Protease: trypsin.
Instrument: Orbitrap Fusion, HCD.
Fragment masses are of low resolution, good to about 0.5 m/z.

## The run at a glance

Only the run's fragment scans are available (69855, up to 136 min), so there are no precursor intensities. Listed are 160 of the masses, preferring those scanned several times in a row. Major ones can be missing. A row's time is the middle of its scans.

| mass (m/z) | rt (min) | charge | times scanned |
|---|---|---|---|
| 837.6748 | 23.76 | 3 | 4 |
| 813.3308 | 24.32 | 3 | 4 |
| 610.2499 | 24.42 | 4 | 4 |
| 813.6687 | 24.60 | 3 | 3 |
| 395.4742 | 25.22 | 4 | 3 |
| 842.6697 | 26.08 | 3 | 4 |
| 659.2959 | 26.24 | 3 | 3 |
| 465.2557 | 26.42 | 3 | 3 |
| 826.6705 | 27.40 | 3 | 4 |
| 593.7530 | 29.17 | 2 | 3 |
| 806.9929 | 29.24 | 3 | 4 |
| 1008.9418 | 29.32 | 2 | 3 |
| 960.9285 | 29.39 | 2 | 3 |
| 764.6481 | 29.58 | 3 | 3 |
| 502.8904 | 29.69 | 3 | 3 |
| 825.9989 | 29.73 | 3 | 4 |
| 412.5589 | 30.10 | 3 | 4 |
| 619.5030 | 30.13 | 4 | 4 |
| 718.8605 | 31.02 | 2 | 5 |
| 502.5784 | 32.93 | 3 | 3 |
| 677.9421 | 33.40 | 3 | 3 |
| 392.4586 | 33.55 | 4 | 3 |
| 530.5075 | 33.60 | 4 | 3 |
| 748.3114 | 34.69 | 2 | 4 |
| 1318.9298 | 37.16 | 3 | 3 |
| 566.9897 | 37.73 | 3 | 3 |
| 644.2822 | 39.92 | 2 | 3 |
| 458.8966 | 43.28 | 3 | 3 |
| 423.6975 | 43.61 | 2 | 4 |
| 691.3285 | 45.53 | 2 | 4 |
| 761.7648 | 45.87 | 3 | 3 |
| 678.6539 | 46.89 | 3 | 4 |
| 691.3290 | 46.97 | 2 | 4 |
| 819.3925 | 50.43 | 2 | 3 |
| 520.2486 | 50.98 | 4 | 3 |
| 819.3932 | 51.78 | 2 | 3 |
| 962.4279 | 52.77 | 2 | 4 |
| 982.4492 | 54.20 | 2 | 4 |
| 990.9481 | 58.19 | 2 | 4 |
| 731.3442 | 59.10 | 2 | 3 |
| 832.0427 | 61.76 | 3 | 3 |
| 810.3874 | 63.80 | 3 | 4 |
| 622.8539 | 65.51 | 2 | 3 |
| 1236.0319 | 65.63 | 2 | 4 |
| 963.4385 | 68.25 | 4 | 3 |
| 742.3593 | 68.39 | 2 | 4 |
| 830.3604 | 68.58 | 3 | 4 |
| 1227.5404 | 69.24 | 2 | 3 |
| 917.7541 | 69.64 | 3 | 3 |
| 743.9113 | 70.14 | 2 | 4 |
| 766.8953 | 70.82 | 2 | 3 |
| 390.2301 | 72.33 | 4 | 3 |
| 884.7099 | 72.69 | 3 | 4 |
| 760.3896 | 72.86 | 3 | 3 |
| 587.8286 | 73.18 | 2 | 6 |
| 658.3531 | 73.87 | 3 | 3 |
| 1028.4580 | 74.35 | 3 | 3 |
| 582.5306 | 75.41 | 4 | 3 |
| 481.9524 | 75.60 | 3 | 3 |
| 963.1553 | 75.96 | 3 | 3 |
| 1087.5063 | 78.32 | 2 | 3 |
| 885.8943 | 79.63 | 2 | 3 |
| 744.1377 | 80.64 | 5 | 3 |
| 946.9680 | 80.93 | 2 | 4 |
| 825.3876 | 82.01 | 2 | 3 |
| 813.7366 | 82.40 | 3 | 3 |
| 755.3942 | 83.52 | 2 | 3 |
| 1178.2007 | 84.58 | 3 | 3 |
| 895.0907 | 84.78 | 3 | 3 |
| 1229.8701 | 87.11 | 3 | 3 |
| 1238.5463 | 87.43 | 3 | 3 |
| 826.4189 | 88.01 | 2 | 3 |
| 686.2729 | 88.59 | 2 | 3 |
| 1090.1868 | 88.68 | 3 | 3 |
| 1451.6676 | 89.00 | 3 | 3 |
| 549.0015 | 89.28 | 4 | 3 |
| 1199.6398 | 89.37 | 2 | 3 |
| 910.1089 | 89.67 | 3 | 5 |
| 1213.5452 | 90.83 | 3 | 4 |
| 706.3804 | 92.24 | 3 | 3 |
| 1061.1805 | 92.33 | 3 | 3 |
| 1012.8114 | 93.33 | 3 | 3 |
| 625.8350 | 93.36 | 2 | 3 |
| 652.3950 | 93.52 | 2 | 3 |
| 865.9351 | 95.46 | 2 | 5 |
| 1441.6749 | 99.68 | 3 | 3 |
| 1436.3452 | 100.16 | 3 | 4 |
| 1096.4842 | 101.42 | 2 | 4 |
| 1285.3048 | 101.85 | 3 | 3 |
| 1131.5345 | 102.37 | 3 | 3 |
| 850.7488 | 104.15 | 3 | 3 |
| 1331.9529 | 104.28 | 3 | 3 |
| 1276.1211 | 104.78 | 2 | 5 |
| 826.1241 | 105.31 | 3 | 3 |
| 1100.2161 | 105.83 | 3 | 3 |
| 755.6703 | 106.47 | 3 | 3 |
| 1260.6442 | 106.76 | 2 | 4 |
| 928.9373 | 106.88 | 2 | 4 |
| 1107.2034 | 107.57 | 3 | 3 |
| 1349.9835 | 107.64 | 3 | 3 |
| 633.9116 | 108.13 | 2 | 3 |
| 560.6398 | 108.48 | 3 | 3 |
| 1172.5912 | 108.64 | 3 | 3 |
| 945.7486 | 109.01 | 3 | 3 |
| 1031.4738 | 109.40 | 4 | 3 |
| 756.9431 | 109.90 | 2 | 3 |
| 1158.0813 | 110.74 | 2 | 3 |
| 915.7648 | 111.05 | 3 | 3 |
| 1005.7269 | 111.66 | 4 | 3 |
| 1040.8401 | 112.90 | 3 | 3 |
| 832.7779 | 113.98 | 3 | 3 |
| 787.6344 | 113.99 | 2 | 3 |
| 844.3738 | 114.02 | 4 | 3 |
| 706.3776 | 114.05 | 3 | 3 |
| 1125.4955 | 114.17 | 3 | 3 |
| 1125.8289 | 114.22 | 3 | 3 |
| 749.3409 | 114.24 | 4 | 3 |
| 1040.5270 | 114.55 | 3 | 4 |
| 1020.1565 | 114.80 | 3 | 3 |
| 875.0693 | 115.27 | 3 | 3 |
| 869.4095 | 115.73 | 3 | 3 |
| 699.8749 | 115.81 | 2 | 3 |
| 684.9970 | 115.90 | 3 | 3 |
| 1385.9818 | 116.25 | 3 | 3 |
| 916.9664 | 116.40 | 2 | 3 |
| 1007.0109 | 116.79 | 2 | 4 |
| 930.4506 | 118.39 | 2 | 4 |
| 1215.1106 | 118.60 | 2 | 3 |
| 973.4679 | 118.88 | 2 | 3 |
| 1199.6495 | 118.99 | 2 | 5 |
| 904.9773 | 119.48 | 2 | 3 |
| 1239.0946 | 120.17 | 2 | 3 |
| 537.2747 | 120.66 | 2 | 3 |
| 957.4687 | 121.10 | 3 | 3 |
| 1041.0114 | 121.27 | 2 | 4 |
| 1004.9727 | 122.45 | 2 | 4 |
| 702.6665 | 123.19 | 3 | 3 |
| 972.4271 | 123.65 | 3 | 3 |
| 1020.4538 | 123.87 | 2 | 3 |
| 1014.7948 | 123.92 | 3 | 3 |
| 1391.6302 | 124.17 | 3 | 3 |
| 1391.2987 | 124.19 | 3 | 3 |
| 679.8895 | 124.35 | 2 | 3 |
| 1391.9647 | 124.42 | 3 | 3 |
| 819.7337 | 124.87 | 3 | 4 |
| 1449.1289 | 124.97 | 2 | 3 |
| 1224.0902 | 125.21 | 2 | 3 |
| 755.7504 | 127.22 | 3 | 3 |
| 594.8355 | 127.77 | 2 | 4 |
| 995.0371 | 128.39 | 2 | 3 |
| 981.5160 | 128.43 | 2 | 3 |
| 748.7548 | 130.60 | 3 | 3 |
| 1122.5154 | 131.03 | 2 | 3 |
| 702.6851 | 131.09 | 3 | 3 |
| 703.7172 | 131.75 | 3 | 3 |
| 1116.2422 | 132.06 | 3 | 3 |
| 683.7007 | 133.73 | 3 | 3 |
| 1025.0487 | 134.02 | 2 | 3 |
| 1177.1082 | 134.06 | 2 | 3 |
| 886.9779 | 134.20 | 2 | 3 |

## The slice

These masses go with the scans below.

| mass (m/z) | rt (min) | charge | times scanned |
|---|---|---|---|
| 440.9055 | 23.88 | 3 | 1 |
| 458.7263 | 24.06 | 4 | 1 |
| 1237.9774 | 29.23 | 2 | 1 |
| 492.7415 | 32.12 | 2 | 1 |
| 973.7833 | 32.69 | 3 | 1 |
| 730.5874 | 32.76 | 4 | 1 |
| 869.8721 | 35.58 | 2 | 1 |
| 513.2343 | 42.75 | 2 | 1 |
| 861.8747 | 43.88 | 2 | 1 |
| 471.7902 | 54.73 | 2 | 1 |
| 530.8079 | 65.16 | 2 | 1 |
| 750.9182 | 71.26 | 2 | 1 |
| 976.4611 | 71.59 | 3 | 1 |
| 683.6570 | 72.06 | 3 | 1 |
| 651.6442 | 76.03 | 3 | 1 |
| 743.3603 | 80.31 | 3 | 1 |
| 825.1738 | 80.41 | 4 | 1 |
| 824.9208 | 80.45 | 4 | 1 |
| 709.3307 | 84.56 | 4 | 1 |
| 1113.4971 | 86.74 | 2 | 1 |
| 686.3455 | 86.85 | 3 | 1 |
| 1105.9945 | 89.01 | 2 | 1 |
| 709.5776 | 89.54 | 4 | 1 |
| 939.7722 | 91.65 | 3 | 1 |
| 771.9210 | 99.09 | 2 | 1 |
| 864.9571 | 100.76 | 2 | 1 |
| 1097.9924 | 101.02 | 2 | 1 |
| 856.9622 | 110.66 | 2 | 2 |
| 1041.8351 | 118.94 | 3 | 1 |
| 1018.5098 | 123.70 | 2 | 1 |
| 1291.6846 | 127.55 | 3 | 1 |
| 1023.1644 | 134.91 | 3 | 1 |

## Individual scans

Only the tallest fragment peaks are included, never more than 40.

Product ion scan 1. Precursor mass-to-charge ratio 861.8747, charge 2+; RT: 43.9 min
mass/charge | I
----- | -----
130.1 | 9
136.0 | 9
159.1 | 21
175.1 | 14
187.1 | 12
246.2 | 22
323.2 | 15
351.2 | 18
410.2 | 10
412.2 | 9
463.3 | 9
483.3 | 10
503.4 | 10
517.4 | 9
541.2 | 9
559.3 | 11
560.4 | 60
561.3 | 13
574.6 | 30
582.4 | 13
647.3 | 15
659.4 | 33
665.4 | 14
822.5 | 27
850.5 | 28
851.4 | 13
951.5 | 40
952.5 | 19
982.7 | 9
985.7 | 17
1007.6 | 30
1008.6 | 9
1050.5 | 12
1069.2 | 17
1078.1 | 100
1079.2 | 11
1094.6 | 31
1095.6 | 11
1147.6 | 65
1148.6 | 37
Assigned peaks:
y(8)+: 850.5
y(9)+ +T: 951.5
y(10)+ +V: 1050.5
y(11)+ +P: 1147.6
y(11)++: 574.6
y(1)-NH3+: 130.1
y(5)-H2O+: 560.4
b(6)-NH3+: 559.3
b(3)+ or y(2)+: 246.2
y(8)+ 13C: 851.4
y(9)+ 13C: 952.5
y(11)+ 13C: 1148.6
Best hit: GMGESNPVTGNTCDNVK
Estimated confidence: high, 90%

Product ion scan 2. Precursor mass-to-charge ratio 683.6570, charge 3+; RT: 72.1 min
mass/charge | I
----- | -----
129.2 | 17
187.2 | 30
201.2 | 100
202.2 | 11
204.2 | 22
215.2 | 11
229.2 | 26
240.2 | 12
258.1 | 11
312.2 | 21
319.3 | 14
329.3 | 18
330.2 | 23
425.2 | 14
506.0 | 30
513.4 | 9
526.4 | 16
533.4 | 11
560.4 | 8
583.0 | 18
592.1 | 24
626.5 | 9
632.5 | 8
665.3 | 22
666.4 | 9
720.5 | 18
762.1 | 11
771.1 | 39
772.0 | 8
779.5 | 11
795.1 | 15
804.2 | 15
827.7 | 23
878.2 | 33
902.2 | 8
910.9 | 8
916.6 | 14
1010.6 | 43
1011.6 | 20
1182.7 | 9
Assigned peaks:
y(2)+ +GK: 204.2
y(3)+ +D: 319.3
y(5)+ +TI: 533.4
y(6)+ +V: 632.5
y(7)+ +F: 779.5
y(8)+ +H: 916.6
y(10)+ +EH: 1182.7
y(10)++: 592.1
y(14)++: 804.2
y(16)++ +TL: 910.9
b(2)+ +DI: 229.2
b(3)+ +T: 330.2
y(1)-H2O+: 129.2
y(2)-NH3+: 187.2
y(10)-H2O++: 583.0
y(14)-H2O++: 795.1
y(16)-H2O++: 902.2
b(3)-H2O+: 312.2
b(5)-H2O+: 526.4
a(2)+: 201.2
Best hit: DITLTSTC[+31.9898]EHHFVTIDGK
Estimated confidence: very low, 35%
Close rivals: something else (moderate, 65%)

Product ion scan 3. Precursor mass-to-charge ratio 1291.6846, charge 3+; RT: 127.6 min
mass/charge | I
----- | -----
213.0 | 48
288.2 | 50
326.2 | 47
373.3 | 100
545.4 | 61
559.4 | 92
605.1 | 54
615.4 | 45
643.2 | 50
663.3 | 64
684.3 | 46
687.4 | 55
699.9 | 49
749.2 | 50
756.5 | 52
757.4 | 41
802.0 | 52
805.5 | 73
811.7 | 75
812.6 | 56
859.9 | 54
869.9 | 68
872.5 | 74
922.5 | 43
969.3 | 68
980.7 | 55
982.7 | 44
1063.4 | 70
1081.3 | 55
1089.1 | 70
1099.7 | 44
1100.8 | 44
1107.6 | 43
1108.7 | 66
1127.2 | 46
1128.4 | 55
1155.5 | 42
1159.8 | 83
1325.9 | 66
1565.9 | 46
Assigned peaks:
y(2)+ +LR: 288.2
y(5)+ +AAD: 545.4
y(13)+: 1325.9
y(17)++: 811.7
b(3)+ +IVI: 326.2
b(19)++: 969.3
b(7)+ or b(14)++: 684.3
y(11)+ or b(11)+: 1099.7
Best hit: IVIDSGVDSGRPIGVVPFQWAGPGAAPEDIGGIVAADLR with an M+1 precursor
Estimated confidence: very low, 35%
Close rivals: something else (moderate, 65%)

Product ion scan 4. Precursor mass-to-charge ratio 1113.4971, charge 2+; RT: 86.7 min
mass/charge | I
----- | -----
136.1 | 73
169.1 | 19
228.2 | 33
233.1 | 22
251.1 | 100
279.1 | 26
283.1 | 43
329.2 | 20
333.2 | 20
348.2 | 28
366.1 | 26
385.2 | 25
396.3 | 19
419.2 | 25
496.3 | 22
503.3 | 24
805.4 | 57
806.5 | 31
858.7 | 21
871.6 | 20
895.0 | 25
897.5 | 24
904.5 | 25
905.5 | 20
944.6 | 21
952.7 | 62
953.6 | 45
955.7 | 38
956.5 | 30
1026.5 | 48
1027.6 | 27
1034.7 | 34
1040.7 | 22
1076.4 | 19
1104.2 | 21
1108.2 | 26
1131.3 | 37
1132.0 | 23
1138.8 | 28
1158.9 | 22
Assigned peaks:
y(5)+: 503.3
y(9)+: 897.5
y(17)++: 904.5
y(19)++ +YP: 1034.7
b(4)+: 419.2
imm Y: 136.1
Best hit: SAYPGQITSNM[+31.9898]FCAGYLEGGK
Estimated confidence: very low, 15%
Close rivals: SAYPGQITSNMFC[+31.9898]AGYLEGGK (very low, 10%); something else (moderate, 75%)

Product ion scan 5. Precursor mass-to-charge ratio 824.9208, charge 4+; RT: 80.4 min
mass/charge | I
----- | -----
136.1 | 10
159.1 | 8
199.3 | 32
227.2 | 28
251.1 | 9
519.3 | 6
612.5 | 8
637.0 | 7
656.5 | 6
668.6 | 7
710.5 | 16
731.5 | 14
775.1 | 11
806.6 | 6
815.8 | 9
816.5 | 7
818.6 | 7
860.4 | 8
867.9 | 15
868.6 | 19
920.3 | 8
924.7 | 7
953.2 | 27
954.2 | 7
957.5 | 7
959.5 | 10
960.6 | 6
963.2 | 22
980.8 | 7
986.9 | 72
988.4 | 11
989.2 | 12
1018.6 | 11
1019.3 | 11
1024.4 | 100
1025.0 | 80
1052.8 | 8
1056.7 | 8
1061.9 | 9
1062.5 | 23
Assigned peaks:
y(4)+: 519.3
y(6)+ +PD: 731.5
y(7)+ +E: 860.4
y(8)+ +V: 959.5
y(12)++: 637.0
y(13)++ +F: 710.5
y(14)++ +E: 775.1
y(15)++ +W: 867.9
y(16)++ +L: 924.7
y(17)++ +G: 953.2
y(18)++ +A: 988.4
y(19)++ +Q: 1052.8
y(25)+++: 920.3
y(26)+++ +Q: 963.2
y(27)+++ +A: 986.9
y(28)+++ +L: 1024.4
b(2)+ +IL: 227.2
a(2)+: 199.3
imm W: 159.1
y(8)+ 13C: 960.6
Best hit: ILLAQRPAQSDQAGLWEFAGGKVEPDESQR
Estimated confidence: very high, 99%

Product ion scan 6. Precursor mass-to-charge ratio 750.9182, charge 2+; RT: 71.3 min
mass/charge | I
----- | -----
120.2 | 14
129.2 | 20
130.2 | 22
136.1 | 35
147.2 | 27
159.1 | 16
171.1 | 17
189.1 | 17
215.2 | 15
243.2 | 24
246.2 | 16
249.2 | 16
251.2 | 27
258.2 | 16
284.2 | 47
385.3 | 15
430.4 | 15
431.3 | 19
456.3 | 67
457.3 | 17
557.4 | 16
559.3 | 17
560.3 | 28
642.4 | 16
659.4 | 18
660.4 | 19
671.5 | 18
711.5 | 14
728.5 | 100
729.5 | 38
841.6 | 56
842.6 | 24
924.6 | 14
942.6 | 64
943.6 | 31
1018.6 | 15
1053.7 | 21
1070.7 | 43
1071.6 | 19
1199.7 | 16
Assigned peaks:
y(1)+ +K: 147.2
y(2)+ +V: 246.2
y(4)+ +PL: 456.3
y(5)+ +T: 557.4
y(6)+ +N: 671.5
y(7)+ +G: 728.5
y(8)+ +I: 841.6
y(9)+ +T: 942.6
y(10)+ +Q: 1070.7
y(11)+ +E: 1199.7
b(2)+ +ST: 189.1
b(4)+ +LE: 431.3
b(5)+ +Q: 559.3
b(6)+ +T: 660.4
y(1)-H2O+: 129.2
y(1)-NH3+: 130.2
y(7)-NH3+: 711.5
y(9)-H2O+: 924.6
y(10)-NH3+: 1053.7
b(2)-H2O+: 171.1
b(3)-H2O+: 284.2
b(6)-H2O+: 642.4
y(4)+ 13C: 457.3
y(7)+ 13C: 729.5
y(8)+ 13C: 842.6
y(9)+ 13C: 943.6
y(10)+ 13C: 1071.6
Best hit: STLEQTIGNTPLVK
Estimated confidence: very high, 99%

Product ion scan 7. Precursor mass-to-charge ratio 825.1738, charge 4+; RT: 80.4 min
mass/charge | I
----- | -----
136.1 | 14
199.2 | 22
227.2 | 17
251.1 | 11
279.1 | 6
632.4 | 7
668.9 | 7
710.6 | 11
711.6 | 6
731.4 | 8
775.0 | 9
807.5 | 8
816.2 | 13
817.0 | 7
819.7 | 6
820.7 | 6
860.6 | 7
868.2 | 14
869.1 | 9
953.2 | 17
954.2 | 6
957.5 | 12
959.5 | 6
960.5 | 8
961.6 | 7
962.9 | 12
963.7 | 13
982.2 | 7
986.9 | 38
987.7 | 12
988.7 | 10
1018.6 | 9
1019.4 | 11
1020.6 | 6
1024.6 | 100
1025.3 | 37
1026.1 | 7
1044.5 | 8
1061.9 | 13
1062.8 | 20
Assigned peaks:
y(6)+: 731.4
y(7)+ +E: 860.6
y(8)+ +V: 959.5
y(13)++: 710.6
y(14)++ +E: 775.0
y(17)++ +GLW: 953.2
y(26)+++: 962.9
y(27)+++ +A: 986.9
y(28)+++ +L: 1024.6
y(29)+++ +L: 1061.9
b(2)+ +IL: 227.2
a(2)+: 199.2
a(9)+: 963.7
y(15)++ or y(24)+++: 868.2
parent-H2O++++: 820.7
Best hit: ILLAQRPAQSDQAGLWEFAGGKVEPDESQR with an M+1 precursor
Estimated confidence: high, 90%

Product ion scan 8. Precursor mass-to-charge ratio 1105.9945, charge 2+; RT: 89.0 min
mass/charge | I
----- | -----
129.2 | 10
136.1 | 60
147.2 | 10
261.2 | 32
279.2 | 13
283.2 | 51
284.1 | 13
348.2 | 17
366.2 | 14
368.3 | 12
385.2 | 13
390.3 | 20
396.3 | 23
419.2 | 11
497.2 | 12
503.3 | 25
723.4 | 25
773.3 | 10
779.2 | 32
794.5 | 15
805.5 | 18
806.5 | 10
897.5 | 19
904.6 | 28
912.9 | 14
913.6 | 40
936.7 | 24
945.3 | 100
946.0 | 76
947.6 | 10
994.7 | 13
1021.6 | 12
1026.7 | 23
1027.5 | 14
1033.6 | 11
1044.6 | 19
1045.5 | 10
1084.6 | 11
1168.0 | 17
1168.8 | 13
Assigned peaks:
y(1)+ +K: 147.2
y(3)+ +GG: 261.2
y(4)+ +E: 390.3
y(5)+ +L: 503.3
y(7)+ +GY: 723.4
y(8)+ +A: 794.5
y(9)+ +C: 897.5
y(10)+ +F: 1044.6
y(18)++: 945.3
b(4)+: 419.2
y(1)-H2O+: 129.2
imm Y: 136.1
y(10)+ 13C: 1045.5
Best hit: SAYPGQITSN[+0.9840]M[+15.9949]FCAGYLEGGK
Estimated confidence: low, 50%
Close rivals: SAYPGQ[+0.9840]ITSNM[+15.9949]FCAGYLEGGK (very low, 10%); SAYPGQITSNM[+15.9949]FCAGYLEGGK with an M+1 precursor (very low, 10%); SAYP[+15.9949]GQITSN[+0.9840]MFCAGYLEGGK (very low, 10%); something else (very low, 20%)

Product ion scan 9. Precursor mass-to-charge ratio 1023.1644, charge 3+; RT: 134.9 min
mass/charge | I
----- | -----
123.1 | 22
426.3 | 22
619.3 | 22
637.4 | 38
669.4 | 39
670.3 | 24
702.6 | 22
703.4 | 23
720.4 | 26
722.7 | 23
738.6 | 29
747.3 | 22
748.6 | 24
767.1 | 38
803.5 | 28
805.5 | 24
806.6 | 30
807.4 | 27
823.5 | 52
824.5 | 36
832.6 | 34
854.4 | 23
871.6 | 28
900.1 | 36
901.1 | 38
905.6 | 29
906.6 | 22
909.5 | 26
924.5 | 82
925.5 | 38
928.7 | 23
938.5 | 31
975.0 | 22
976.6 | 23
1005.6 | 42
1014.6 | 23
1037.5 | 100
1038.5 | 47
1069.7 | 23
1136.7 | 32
Assigned peaks:
y(5)+: 619.3
y(6)+ +T: 720.4
y(8)+ +TC: 924.5
y(9)+ +L: 1037.5
y(10)+ +V: 1136.7
b(5)+: 426.3
b(8)+ +GAD: 669.4
b(11)+ +PAT: 938.5
b(14)++ +FMG: 637.4
b(16)++ +MA: 738.6
b(17)++ +G: 767.1
b(20)++ +LGD: 909.5
b(18)++ or y(7)+: 823.5
y(8)+ 13C: 925.5
y(9)+ 13C: 1038.5
Best hit: LGAALGADPATFMGMAGLGDLVLTCTDNQSR with an M+1 precursor
Estimated confidence: high, 90%

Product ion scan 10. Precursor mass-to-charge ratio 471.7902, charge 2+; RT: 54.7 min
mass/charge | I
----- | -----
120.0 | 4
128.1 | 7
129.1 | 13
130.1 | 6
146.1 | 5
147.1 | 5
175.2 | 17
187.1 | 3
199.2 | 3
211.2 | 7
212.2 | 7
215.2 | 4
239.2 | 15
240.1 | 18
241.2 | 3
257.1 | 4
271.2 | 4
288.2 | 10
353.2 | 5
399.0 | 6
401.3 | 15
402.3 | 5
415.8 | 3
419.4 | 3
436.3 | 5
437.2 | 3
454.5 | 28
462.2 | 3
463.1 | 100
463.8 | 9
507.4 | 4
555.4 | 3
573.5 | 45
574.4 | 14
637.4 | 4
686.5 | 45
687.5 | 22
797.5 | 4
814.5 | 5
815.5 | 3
Assigned peaks:
y(1)+ +R: 175.2
y(2)+ +I: 288.2
y(3)+ +L: 401.3
y(5)+ +TA: 573.5
y(6)+ +L: 686.5
y(7)+ +Q: 814.5
b(2)+ +QQ: 257.1
y(2)-NH3+: 271.2
y(5)-H2O+: 555.4
y(7)-NH3+: 797.5
b(2)-H2O+: 239.2
b(2)-NH3+: 240.1
b(3)-NH3+: 353.2
b(6)-H2O+: 637.4
parent-H2O++: 463.1
y(3)+ 13C: 402.3
y(5)+ 13C: 574.4
y(6)+ 13C: 687.5
Best hit: QQLTALIR
Estimated confidence: very high, 99%

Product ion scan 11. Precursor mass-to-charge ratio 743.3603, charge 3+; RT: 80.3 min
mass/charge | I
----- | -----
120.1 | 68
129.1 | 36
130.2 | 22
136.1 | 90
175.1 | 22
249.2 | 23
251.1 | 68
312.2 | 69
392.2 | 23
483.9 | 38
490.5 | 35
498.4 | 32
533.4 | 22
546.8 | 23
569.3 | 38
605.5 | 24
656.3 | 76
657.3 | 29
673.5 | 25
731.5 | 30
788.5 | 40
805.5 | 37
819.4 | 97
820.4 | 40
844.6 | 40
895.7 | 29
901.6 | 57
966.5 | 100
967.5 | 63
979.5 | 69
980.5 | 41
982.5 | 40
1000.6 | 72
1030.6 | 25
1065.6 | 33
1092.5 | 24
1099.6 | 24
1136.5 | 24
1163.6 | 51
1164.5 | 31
Assigned peaks:
y(1)+ +R: 175.1
y(2)+ +H: 312.2
y(4)+ +AD: 498.4
y(5)+ +A: 569.3
y(6)+ +S: 656.3
y(7)+ +Y: 819.4
y(8)+ +F: 966.5
y(8)++: 483.9
y(9)+ +V: 1065.6
y(9)++: 533.4
y(10)+ +A: 1136.5
b(8)+: 979.5
b(8)++: 490.5
b(9)+ +L: 1092.5
b(9)++: 546.8
b(10)+ +A: 1163.6
b(16)++: 901.6
y(16)-H2O++: 895.7
imm F: 120.1
imm Y: 136.1
y(6)+ 13C: 657.3
y(7)+ 13C: 820.4
y(8)+ 13C: 967.5
b(8)+ 13C: 980.5
b(10)+ 13C: 1164.5
Best hit: KYELSDNELAVFYSAADHR
Estimated confidence: very high, 99%

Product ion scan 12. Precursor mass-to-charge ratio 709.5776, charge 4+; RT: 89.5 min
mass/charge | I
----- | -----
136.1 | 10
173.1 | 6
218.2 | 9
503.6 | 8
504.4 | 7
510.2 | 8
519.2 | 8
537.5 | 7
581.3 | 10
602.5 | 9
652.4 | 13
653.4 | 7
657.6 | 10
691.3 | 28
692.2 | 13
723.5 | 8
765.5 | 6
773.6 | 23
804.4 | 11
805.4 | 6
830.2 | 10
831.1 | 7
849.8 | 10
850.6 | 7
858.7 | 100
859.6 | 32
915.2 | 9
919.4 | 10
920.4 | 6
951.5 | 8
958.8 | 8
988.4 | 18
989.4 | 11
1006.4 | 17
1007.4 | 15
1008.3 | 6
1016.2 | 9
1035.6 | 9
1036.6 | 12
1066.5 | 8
Assigned peaks:
y(2)+ +AK: 218.2
y(4)+ +YE: 510.2
y(5)+ +A: 581.3
y(6)+ +A: 652.4
y(7)+ +I: 765.5
y(9)+ +DA: 951.5
y(10)+ +D: 1066.5
y(11)++ +H: 602.5
y(14)++ +TLQ: 773.6
y(16)++ +GL: 858.7
y(17)++ +I: 915.2
y(18)++ +S: 958.8
y(19)++ +D: 1016.2
b(4)+: 519.2
b(6)+ +N[+0.9840]G: 691.3
b(7)+ +L: 804.4
b(8)+ +D: 919.4
b(9)+ +S: 1006.4
b(9)++: 503.6
b(19)++: 1035.6
b(9)-H2O+: 988.4
y(15)++ or b(23)+++: 830.2
imm Y: 136.1
y(6)+ 13C: 653.4
b(6)+ 13C: 692.2
b(7)+ 13C: 805.4
b(8)+ 13C: 920.4
b(9)-H2O+ 13C: 989.4
Best hit: HCM[+15.9949]MN[+0.9840]GLDSIGLTLQHDDAIAAYEAK with an M+1 precursor
Estimated confidence: high, 90%

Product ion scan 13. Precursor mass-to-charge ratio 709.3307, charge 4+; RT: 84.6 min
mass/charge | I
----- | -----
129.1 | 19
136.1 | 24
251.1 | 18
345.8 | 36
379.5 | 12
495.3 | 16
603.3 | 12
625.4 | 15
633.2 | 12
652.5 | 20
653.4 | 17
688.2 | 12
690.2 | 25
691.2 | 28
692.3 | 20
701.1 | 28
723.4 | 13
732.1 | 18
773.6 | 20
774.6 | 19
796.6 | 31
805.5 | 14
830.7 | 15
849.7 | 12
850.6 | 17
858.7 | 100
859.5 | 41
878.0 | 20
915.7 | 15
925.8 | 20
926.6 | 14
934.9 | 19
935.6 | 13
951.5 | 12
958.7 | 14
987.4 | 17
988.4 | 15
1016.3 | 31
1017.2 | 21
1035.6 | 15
Assigned peaks:
y(6)+: 652.5
y(9)+ +DAI: 951.5
y(14)++: 773.6
y(16)++ +GL: 858.7
y(18)++ +SI: 958.7
y(19)++ +D: 1016.3
b(5)+: 633.2
b(6)+ +G: 690.2
b(6)++: 345.8
y(1)-H2O+: 129.1
y(16)-H2O++: 849.7
b(9)-H2O+: 987.4
imm Y: 136.1
Best hit: HCM[+15.9949]MNGLDSIGLTLQHDDAIAAYEAK with an M+1 precursor
Estimated confidence: low, 55%
Close rivals: HCMM[+15.9949]NGLDSIGLTLQHDDAIAAYEAK with an M+1 precursor (very low, 30%)

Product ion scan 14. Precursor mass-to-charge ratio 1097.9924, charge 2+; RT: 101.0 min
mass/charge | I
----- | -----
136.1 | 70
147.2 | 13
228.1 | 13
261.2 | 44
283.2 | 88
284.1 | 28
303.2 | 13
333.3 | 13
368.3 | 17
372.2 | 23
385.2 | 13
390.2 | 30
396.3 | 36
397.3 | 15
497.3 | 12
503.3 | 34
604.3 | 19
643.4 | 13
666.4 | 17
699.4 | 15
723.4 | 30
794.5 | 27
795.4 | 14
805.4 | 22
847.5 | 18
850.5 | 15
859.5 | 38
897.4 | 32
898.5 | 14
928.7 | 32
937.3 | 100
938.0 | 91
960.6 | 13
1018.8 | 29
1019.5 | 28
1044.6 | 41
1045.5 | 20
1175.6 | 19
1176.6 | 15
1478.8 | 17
Assigned peaks:
y(1)+ +K: 147.2
y(3)+ +GG: 261.2
y(4)+ +E: 390.2
y(5)+ +L: 503.3
y(6)+ +Y: 666.4
y(7)+ +G: 723.4
y(8)+ +A: 794.5
y(9)+ +C: 897.4
y(10)+ +F: 1044.6
y(11)+ +M: 1175.6
y(14)+ +TSN[+0.9840]: 1478.8
y(18)++: 937.3
b(6)+: 604.3
y(4)-H2O+: 372.2
y(18)-H2O++: 928.7
b(7)-H2O+: 699.4
imm Y: 136.1
y(8)+ 13C: 795.4
y(9)+ 13C: 898.5
y(10)+ 13C: 1045.5
y(11)+ 13C: 1176.6
Best hit: SAYPGQITSN[+0.9840]MFCAGYLEGGK
Estimated confidence: moderate, 80%
Close rivals: something else (very low, 20%)

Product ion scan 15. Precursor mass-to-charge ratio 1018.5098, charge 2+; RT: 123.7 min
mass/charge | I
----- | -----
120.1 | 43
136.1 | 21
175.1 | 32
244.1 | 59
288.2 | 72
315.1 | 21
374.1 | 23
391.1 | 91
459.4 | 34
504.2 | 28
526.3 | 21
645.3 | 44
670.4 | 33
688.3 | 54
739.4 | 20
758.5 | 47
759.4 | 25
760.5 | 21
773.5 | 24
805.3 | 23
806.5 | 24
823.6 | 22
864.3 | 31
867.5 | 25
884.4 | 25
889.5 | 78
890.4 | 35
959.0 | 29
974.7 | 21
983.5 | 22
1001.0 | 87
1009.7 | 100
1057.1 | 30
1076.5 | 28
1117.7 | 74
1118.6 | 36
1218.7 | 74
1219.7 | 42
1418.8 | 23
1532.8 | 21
Assigned peaks:
y(1)+ +R: 175.1
y(2)+ +L: 288.2
y(5)+ +NQD: 645.3
y(6)+ +L: 758.5
y(7)+ +M: 889.5
y(9)+ +VE: 1117.7
y(10)+ +T: 1218.7
y(12)+ +SL: 1418.8
y(13)+ +N: 1532.8
y(14)++ +L: 823.6
b(2)+ +QD: 244.1
b(3)+ +F: 391.1
b(4)+ +L: 504.2
b(3)-NH3+: 374.1
b(6)-NH3+: 688.3
parent-H2O++: 1009.7
imm F: 120.1
y(6)+ 13C: 759.4
y(7)+ 13C: 890.4
y(9)+ 13C: 1118.6
y(10)+ 13C: 1219.7
Best hit: QDFLNSLTVEMLNQDLR
Estimated confidence: very high, 99%

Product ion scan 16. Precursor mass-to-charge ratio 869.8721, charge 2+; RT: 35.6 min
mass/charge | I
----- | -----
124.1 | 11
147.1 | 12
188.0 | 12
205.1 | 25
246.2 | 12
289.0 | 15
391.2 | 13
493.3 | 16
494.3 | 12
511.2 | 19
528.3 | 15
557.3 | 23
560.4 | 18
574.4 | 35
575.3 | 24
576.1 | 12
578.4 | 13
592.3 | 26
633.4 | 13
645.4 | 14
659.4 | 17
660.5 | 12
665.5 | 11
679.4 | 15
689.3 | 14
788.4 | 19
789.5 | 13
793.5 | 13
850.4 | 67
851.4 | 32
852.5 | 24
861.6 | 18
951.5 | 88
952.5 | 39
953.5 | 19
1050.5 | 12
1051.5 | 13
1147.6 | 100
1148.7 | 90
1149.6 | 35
Relative to scan 1, this peptide measures about 15.99 Da heavier. Recurring here: scan 1's y(8)+, y(9)+, y(10)+, y(11)+ and y(11)++.
Assigned peaks:
y(1)+ +K: 147.1
y(2)+ +V: 246.2
y(5)+ +CDN: 578.4
y(6)+ +T: 679.4
y(7)+ +N: 793.5
y(8)+ +G: 850.4
y(9)+ +T: 951.5
y(10)+ +V: 1050.5
y(11)+ +P: 1147.6
y(11)++: 574.4
b(2)+ +GM[+15.9949]: 205.1
b(4)+ +GE: 391.2
b(6)+ +SN: 592.3
b(7)+ +P: 689.3
b(8)+ +V: 788.4
y(5)-H2O+: 560.4
y(8)+ 13C: 851.4
y(9)+ 13C: 952.5
y(11)+ 13C: 1148.7
Best hit: GM[+15.9949]GESNPVTGNTCDNVK
Estimated confidence: high, 90%

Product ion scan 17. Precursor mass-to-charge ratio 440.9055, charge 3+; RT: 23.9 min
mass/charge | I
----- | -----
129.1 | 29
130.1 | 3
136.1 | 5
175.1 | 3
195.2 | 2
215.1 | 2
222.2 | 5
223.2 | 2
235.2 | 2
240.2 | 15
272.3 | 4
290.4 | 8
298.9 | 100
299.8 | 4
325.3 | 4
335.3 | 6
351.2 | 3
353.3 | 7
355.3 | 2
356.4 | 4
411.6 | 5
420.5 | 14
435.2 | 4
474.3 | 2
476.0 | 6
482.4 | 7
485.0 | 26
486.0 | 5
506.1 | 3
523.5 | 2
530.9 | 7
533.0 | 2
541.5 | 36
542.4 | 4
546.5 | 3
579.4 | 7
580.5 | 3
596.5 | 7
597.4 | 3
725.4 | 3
Assigned peaks:
y(1)+ +R: 175.1
y(2)+ +P: 272.3
y(5)++ +PAR: 298.9
y(6)++ +D: 356.4
y(7)++ +Q: 420.5
y(8)++ +E: 485.0
y(9)++ +L: 541.5
b(2)+ +[Gln->pyro-Glu]-QK: 240.2
b(3)+ +L: 353.3
b(6)+ +EQD: 725.4
y(5)-NH3+: 579.4
b(2)-H2O+: 222.2
b(3)-H2O+: 335.3
a(3)+: 325.3
y(5)-NH3+ 13C: 580.5
Best hit: [Gln->pyro-Glu]-QKLEQDPARPR
Estimated confidence: very high, 99%

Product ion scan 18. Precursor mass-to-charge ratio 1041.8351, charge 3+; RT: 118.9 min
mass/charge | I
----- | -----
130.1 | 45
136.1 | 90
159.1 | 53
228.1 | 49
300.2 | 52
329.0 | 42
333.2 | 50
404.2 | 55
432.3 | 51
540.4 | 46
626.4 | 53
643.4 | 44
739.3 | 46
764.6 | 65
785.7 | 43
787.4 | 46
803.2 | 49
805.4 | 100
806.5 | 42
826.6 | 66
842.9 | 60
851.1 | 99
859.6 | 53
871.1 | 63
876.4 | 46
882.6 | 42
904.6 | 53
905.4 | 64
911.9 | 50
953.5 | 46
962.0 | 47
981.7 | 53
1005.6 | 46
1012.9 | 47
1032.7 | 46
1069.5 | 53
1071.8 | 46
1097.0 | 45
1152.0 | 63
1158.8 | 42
Assigned peaks: none made
Best hit: no peptide assigned

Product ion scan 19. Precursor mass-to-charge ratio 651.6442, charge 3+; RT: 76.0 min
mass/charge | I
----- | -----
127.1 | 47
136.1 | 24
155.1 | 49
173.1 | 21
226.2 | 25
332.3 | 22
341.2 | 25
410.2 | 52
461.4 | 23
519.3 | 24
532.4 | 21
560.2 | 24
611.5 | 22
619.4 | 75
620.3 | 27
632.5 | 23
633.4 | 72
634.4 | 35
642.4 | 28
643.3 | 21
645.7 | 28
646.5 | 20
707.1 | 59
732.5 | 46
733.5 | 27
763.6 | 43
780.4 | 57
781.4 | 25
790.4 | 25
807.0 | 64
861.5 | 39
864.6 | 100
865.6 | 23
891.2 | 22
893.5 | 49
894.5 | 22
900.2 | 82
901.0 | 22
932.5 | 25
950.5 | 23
Assigned peaks: none made
Best hit: unknown

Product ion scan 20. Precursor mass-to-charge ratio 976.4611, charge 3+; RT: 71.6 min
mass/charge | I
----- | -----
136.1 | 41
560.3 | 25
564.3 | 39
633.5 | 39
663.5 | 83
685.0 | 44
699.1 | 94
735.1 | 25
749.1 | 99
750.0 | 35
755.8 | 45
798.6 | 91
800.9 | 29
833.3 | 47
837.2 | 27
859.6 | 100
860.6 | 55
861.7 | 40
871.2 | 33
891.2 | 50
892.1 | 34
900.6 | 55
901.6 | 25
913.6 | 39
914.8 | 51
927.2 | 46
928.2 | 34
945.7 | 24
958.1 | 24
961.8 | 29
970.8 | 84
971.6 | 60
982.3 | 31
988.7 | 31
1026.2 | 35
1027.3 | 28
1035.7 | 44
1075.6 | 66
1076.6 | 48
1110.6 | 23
Assigned peaks:
y(6)+: 564.3
y(7)+ +V: 663.5
y(9)+ +PV: 859.6
y(10)+ +E: 988.7
y(11)+ +S: 1075.6
y(18)++: 900.6
y(25)+++: 891.2
y(26)+++ +A: 914.8
b(11)++: 633.5
b(12)++ +C: 685.0
b(13)++ +Q: 749.1
b(14)++ +V: 798.6
b(17)++ +SGL: 927.2
b(21)+++: 755.8
y(23)-H2O+++: 800.9
b(10)-H2O+: 1110.6
b(18)-H2O++: 961.8
y(9)+ 13C: 860.6
y(11)+ 13C: 1076.6
Best hit: GEAHDQEFTIHCQVSGLSEPVVGTGSSR
Estimated confidence: high, 90%

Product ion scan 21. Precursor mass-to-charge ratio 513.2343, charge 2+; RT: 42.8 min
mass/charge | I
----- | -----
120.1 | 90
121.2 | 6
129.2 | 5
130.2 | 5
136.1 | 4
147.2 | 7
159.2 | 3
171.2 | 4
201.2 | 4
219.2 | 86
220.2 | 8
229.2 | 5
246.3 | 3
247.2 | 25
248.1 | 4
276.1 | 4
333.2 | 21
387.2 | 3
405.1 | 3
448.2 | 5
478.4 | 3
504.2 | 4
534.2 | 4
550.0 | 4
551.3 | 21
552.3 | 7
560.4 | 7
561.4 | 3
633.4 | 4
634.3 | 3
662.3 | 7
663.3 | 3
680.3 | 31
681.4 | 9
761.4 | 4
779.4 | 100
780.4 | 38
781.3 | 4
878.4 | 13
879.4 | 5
Assigned peaks:
y(1)+ +K: 147.2
y(3)+ +GE: 333.2
y(4)+ +D: 448.2
y(5)+ +C: 551.3
y(6)+ +E: 680.3
y(7)+ +V: 779.4
y(8)+ +V: 878.4
b(2)+ +FV: 247.2
b(8)+: 879.4
y(1)-H2O+: 129.2
y(5)-NH3+: 534.2
y(6)-H2O+: 662.3
y(7)-H2O+: 761.4
b(2)-H2O+: 229.2
b(5)-H2O+: 560.4
a(2)+: 219.2
parent-H2O++: 504.2
y(5)+ 13C: 552.3
b(5)-H2O+ 13C: 561.4
y(6)+ 13C: 681.4
y(7)+ 13C: 780.4
Best hit: FVVECDGEK
Estimated confidence: high, 90%

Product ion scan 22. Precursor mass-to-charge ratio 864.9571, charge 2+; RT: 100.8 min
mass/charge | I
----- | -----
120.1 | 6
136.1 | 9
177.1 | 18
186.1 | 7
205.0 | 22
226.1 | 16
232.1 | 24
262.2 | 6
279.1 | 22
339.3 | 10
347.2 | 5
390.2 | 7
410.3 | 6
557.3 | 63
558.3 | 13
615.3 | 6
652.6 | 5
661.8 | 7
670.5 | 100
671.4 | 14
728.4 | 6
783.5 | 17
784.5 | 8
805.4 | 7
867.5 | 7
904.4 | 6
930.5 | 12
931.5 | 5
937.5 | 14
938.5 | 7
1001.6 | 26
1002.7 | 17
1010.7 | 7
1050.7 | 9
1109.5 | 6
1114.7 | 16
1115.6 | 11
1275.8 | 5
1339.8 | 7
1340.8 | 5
Assigned peaks:
y(2)+ +GR: 232.1
y(3)+ +D: 347.2
y(5)+ +PL: 557.3
y(7)+ +IL: 783.5
y(8)+ +M[Oxidation]: 930.5
y(9)+ +A: 1001.6
y(10)+ +L: 1114.7
y(12)+ +PQ: 1339.8
b(2)+ +GF: 205.0
b(3)+ +G: 262.2
b(4)+ +Q: 390.2
b(6)+ +PQ: 615.3
b(7)+ +L: 728.4
a(2)+: 177.1
y(6)+ or y(12)++: 670.5
imm F: 120.1
y(5)+ 13C: 558.3
y(7)+ 13C: 784.5
y(8)+ 13C: 931.5
y(9)+ 13C: 1002.7
y(10)+ 13C: 1115.6
y(12)+ 13C: 1340.8
Best hit: GFGQPQLAM[Oxidation]ILPLDGR
Estimated confidence: very high, 99%

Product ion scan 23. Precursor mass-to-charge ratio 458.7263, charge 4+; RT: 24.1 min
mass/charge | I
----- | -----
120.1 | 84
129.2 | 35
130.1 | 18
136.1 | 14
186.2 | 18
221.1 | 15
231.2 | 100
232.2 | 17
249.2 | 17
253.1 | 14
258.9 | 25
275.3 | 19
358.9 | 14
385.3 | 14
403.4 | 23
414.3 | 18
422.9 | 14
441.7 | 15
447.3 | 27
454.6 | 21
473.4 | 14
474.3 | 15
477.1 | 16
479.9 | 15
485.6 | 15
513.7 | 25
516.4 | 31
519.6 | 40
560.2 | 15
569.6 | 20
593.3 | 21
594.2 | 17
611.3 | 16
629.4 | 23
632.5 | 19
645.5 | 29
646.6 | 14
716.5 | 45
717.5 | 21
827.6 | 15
Assigned peaks:
y(2)+ +KK: 275.3
y(3)+ +Q: 403.4
y(4)+ +L: 516.4
y(4)++: 258.9
y(5)+ +E: 645.5
y(6)+ +A: 716.5
y(7)++ +Q: 422.9
y(8)++ +T: 473.4
y(13)+++: 519.6
y(1)-H2O+: 129.2
y(3)-H2O+: 385.3
y(7)-NH3+: 827.6
a(2)+: 249.2
y(6)++ or y(9)+++: 358.9
parent-H2O++++: 454.6
imm F: 120.1
y(5)+ 13C: 646.6
y(6)+ 13C: 717.5
Best hit: EFTDHQETQAELQKK
Estimated confidence: very high, 99%

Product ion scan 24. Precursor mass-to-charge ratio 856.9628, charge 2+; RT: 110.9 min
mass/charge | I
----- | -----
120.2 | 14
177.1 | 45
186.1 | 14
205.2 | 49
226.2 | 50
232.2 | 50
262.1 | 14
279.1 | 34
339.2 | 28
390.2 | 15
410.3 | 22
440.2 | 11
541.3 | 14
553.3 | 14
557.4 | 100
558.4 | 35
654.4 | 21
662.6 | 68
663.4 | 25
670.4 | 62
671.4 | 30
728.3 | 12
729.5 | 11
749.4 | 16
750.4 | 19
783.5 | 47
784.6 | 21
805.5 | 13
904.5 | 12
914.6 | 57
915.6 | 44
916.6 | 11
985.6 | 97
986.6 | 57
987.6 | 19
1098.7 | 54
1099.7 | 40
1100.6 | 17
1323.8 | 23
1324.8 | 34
Relative to scan 22, this peptide measures about 15.99 Da lighter. Recurring here: scan 22's b(2)+, b(3)+, b(4)+, b(7)+, y(2)+, y(5)+ and y(7)+. Shifted by that mass: that scan's y(8)+ to 914.6, y(9)+ to 985.6, y(10)+ to 1098.7, y(12)+ to 1323.8.
Assigned peaks:
y(2)+ +GR: 232.2
y(5)+ +PLD: 557.4
y(6)+ +L: 670.4
y(7)+ +I: 783.5
y(8)+ +M: 914.6
y(9)+ +A: 985.6
y(10)+ +L: 1098.7
y(12)+ +PQ: 1323.8
y(12)++: 662.6
b(2)+ +GF: 205.2
b(3)+ +G: 262.1
b(4)+ +Q: 390.2
b(7)+ +PQL: 728.3
a(2)+: 177.1
imm F: 120.2
y(5)+ 13C: 558.4
y(6)+ 13C: 671.4
y(7)+ 13C: 784.6
y(9)+ 13C: 986.6
y(10)+ 13C: 1099.7
Best hit: GFGQPQLAMILPLDGR
Estimated confidence: very high, 99%

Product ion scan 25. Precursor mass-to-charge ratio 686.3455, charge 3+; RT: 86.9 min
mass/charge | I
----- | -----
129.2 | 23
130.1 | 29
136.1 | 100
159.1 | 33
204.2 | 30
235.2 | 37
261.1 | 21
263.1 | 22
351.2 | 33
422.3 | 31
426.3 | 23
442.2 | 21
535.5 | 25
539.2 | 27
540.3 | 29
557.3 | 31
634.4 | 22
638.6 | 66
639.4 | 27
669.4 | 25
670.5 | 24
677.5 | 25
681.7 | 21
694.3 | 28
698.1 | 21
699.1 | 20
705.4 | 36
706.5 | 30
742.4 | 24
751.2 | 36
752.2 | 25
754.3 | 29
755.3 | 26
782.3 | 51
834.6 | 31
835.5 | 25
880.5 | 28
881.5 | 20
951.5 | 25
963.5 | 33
Assigned peaks:
y(2)+ +GK: 204.2
y(3)+ +F: 351.2
y(4)+ +A: 422.3
y(6)+ +VI: 634.4
y(7)+ +A: 705.4
y(8)+ +E: 834.6
y(9)+ +E: 963.5
y(12)++ +PSQ: 638.6
y(15)++ +PGA: 751.2
b(5)+: 557.3
b(8)+ +PGA: 782.3
y(1)-H2O+: 129.2
y(1)-NH3+: 130.1
b(5)-H2O+: 539.2
b(5)-NH3+: 540.3
b(7)-NH3+: 694.3
Best hit: QAN[Deamidated]ELPGAPSQEEAVIAFGK
Estimated confidence: high, 90%
Close rivals: Q[Deamidated]ANELPGAPSQEEAVIAFGK (very low, 5%)

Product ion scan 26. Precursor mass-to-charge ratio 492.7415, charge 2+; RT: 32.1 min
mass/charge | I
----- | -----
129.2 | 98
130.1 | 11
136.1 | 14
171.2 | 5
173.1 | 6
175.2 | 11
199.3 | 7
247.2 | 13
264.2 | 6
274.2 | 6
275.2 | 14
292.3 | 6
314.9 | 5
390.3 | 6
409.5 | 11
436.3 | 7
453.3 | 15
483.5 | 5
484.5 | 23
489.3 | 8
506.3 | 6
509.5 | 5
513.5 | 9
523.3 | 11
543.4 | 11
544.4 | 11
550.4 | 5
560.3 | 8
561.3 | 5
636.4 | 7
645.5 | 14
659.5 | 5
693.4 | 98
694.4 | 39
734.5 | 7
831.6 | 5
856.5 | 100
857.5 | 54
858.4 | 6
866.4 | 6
Assigned peaks:
y(1)+ +R: 175.2
y(4)+ +NMC: 523.3
y(5)+ +L: 636.4
y(6)+ +G: 693.4
y(7)+ +Y: 856.5
b(2)+ +KY: 292.3
y(4)-NH3+: 506.3
b(2)-H2O+: 274.2
b(2)-NH3+: 275.2
a(2)+: 264.2
imm Y: 136.1
y(6)+ 13C: 694.4
y(7)+ 13C: 857.5
Best hit: KYGLNMCR
Estimated confidence: high, 90%

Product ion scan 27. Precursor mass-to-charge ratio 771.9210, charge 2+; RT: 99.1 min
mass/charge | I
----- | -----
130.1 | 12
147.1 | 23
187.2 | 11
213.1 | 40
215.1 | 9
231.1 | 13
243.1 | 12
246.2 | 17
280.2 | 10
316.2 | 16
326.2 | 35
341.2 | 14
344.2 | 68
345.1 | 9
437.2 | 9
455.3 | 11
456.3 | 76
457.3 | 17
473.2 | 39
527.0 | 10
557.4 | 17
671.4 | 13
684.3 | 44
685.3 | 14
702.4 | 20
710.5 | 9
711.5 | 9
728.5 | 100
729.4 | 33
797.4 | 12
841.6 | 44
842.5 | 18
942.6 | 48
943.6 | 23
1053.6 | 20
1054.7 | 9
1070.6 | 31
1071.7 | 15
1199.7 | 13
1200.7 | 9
Relative to scan 6, this peptide measures about 42.01 Da heavier. Shared peaks include scan 6's y(4)+, y(5)+, y(6)+, y(7)+, y(8)+, y(9)+, y(10)+ and y(11)+. Moved by the same mass: scan 6's b(2)+ to 231.1, b(4)+ to 473.2, b(6)+ to 702.4.
Assigned peaks:
y(1)+ +K: 147.1
y(2)+ +V: 246.2
y(4)+ +PL: 456.3
y(5)+ +T: 557.4
y(6)+ +N: 671.4
y(7)+ +G: 728.5
y(8)+ +I: 841.6
y(9)+ +T: 942.6
y(10)+ +Q: 1070.6
y(11)+ +E: 1199.7
b(2)+ +[Acetyl]-ST: 231.1
b(3)+ +L: 344.2
b(4)+ +E: 473.2
b(6)+ +QT: 702.4
y(3)-H2O+: 341.2
y(7)-H2O+: 710.5
y(7)-NH3+: 711.5
y(10)-NH3+: 1053.6
y(10)-H2O++: 527.0
b(2)-H2O+: 213.1
b(3)-H2O+: 326.2
b(4)-H2O+: 455.3
b(6)-H2O+: 684.3
b(7)-H2O+: 797.4
a(3)+: 316.2
b(1)+ or y(1)-NH3+: 130.1
y(4)+ 13C: 457.3
y(7)+ 13C: 729.4
y(8)+ 13C: 842.5
y(9)+ 13C: 943.6
y(10)-NH3+ 13C: 1054.7
y(10)+ 13C: 1071.7
y(11)+ 13C: 1200.7
Best hit: [Acetyl]-STLEQTIGNTPLVK
Estimated confidence: very high, 99%

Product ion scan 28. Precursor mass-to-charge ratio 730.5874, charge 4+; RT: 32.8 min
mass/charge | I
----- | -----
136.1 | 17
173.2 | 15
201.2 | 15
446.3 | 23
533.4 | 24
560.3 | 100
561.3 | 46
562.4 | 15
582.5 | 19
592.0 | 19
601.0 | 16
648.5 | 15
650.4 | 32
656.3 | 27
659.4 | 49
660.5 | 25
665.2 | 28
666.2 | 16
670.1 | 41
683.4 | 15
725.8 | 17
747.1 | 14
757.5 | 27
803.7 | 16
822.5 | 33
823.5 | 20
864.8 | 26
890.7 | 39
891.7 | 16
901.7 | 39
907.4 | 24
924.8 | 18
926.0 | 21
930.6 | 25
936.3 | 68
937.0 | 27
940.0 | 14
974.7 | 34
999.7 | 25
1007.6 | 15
Assigned peaks:
y(4)+: 446.3
y(5)+ +S: 533.4
y(6)+ +H: 670.1
y(7)+ +S: 757.5
y(11)++: 601.0
y(12)++ +Q: 665.2
y(14)++ +NY: 803.7
y(16)++ +SS: 890.7
y(17)++ +A: 926.0
y(18)++ +P: 974.7
y(18)+++: 650.4
y(24)+++: 864.8
y(25)+++ +Q: 907.4
y(26)+++ +S: 936.3
b(2)+ +LS: 201.2
b(17)++: 924.8
a(2)+: 173.2
imm Y: 136.1
Best hit: LSQNSMHSSPASSNYQQTTISHSPSSR
Estimated confidence: very high, 99%

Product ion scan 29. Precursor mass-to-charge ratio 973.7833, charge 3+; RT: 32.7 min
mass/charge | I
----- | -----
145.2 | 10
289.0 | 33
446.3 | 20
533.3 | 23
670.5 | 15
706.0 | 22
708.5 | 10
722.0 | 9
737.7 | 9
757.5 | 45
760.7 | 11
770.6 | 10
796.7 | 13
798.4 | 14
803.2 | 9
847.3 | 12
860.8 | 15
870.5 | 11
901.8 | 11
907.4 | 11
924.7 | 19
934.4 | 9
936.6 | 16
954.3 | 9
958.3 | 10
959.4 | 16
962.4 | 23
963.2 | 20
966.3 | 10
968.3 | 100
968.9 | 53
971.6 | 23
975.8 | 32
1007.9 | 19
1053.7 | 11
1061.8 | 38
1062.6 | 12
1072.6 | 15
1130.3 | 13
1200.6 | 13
The same neutral mass as scan 28, at another charge and at about the same time. Recurring here: scan 28's b(17)++, y(4)+, y(5)+, y(6)+, y(7)+ and y(25)+++.
Assigned peaks:
y(4)+: 446.3
y(5)+ +S: 533.3
y(6)+ +H: 670.5
y(7)+ +S: 757.5
y(8)+ +I: 870.5
y(9)+ +T: 971.6
y(10)+ +T: 1072.6
y(11)+ +Q: 1200.6
y(15)++: 847.3
y(20)++: 1061.8
y(21)++ +H: 1130.3
y(25)+++: 907.4
b(7)+: 798.4
b(16)++: 860.8
b(17)++ +Q: 924.7
b(14)-H2O++: 706.0
b(15)++ or b(22)+++: 796.7
Best hit: LSQNSMHSSPASSNYQQTTISHSPSSR
Estimated confidence: very high, 99%

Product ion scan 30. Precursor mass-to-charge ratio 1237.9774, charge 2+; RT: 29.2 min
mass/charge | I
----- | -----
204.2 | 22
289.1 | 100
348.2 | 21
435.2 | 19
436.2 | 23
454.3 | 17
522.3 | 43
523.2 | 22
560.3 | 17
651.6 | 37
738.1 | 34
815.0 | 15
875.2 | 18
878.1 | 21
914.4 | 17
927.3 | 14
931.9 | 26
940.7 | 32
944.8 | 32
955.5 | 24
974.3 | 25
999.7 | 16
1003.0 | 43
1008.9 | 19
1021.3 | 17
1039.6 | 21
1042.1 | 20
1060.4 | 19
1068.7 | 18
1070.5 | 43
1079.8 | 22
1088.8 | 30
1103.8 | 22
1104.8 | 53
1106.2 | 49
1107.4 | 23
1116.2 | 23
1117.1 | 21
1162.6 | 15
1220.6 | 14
Assigned peaks:
y(2)+ +GK: 204.2
y(4)+ +SG: 348.2
y(5)+ +S: 435.2
y(6)+ +S: 522.3
y(10)+: 955.5
y(11)+ +D: 1070.5
y(20)++: 1003.0
y(22)++ +GN: 1088.8
b(7)-NH3+: 454.3
Best hit: GGGAGGNSDSDNLDSTDCNSESSSGGK
Estimated confidence: high, 90%

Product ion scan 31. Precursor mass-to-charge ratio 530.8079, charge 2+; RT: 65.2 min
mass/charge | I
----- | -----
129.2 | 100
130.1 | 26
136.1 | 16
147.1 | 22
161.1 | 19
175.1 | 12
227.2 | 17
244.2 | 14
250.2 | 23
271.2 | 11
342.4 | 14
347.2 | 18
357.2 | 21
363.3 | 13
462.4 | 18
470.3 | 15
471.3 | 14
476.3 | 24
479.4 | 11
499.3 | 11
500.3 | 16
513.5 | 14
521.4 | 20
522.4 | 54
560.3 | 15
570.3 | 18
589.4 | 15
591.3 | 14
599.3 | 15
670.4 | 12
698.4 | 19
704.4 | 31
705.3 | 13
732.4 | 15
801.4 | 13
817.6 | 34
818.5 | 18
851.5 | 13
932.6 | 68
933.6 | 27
Assigned peaks:
y(1)+ +K: 147.1
y(2)+ +C: 250.2
y(3)+ +I: 363.3
y(4)+ +V: 462.4
y(5)+ +E: 591.3
y(6)+ +L: 704.4
y(7)+ +I: 817.6
y(8)+ +D: 932.6
b(2)+ +KD: 244.2
b(3)+ +I: 357.2
b(4)+ +L: 470.3
b(5)+ +E: 599.3
b(6)+ +V: 698.4
y(1)-H2O+: 129.2
b(2)-NH3+: 227.2
y(6)+ 13C: 705.3
y(7)+ 13C: 818.5
y(8)+ 13C: 933.6
Best hit: KDILEVICK
Estimated confidence: high, 90%

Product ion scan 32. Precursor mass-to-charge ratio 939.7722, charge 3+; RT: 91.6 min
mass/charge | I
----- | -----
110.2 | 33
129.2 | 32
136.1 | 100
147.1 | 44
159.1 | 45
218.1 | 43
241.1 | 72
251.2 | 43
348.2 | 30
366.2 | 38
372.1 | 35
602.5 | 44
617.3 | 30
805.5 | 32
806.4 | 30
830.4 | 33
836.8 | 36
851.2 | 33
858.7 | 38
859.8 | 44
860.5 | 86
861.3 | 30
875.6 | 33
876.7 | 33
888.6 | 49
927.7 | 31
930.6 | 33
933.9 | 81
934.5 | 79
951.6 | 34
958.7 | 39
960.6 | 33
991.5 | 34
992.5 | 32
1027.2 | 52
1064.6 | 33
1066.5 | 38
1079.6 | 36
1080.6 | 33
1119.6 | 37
Assigned peaks:
y(1)+ +K: 147.1
y(2)+ +A: 218.1
y(9)+: 951.6
y(10)+ +D: 1066.5
y(11)++ +H: 602.5
y(15)++: 830.4
y(16)++ +G: 858.7
y(18)++ +SI: 958.7
y(24)+++: 859.8
b(2)+ +HC: 241.1
b(3)+ +M: 372.1
b(5)+ +MN: 617.3
b(16)++: 876.7
b(18)++ +DD: 991.5
b(19)++ +A: 1027.2
y(1)-H2O+: 129.2
imm Y: 136.1
Best hit: HCMMNGLDSIGLTLQHDDAIAAYEAK
Estimated confidence: high, 90%

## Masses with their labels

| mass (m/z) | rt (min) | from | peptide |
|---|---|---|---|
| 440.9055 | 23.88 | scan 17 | [Gln->pyro-Glu]-QKLEQDPARPR |
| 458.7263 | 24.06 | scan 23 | EFTDHQETQAELQKK |
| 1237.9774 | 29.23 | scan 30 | GGGAGGNSDSDNLDSTDCNSESSSGGK |
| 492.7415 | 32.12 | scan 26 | KYGLNMCR |
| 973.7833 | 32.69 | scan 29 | LSQNSMHSSPASSNYQQTTISHSPSSR |
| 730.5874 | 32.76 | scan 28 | LSQNSMHSSPASSNYQQTTISHSPSSR |
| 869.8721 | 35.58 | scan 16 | GM[+15.9949]GESNPVTGNTCDNVK |
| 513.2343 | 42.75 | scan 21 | FVVECDGEK |
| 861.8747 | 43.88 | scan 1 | GMGESNPVTGNTCDNVK |
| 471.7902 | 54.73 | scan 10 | QQLTALIR |
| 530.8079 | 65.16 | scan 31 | KDILEVICK |
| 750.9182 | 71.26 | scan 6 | STLEQTIGNTPLVK |
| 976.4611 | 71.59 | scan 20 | GEAHDQEFTIHCQVSGLSEPVVGTGSSR |
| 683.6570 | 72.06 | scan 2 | DITLTSTC[+31.9898]EHHFVTIDGK (only a guess) |
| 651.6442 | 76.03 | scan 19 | unlabelled |
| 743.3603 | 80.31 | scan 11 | KYELSDNELAVFYSAADHR |
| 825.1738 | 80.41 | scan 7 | ILLAQRPAQSDQAGLWEFAGGKVEPDESQR with an M+1 precursor |
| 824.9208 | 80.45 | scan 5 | ILLAQRPAQSDQAGLWEFAGGKVEPDESQR |
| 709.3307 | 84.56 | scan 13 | HCM[+15.9949]MNGLDSIGLTLQHDDAIAAYEAK with an M+1 precursor (site uncertain) |
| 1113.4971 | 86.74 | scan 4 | SAYPGQITSNM[+31.9898]FCAGYLEGGK (only a guess) |
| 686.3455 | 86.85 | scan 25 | QAN[Deamidated]ELPGAPSQEEAVIAFGK (site uncertain) |
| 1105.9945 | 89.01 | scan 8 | SAYPGQITSN[+0.9840]M[+15.9949]FCAGYLEGGK (modification uncertain) |
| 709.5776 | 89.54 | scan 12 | HCM[+15.9949]MN[+0.9840]GLDSIGLTLQHDDAIAAYEAK with an M+1 precursor |
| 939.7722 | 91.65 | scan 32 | HCMMNGLDSIGLTLQHDDAIAAYEAK |
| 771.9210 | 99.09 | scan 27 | [Acetyl]-STLEQTIGNTPLVK |
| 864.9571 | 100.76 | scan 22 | GFGQPQLAM[Oxidation]ILPLDGR |
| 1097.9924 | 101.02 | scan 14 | SAYPGQITSN[+0.9840]MFCAGYLEGGK (uncertain) |
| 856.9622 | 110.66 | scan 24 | GFGQPQLAMILPLDGR |
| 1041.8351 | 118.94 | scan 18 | unlabelled |
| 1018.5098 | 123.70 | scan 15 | QDFLNSLTVEMLNQDLR |
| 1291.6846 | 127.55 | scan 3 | IVIDSGVDSGRPIGVVPFQWAGPGAAPEDIGGIVAADLR with an M+1 precursor (only a guess) |
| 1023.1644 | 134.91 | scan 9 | LGAALGADPATFMGMAGLGDLVLTCTDNQSR with an M+1 precursor |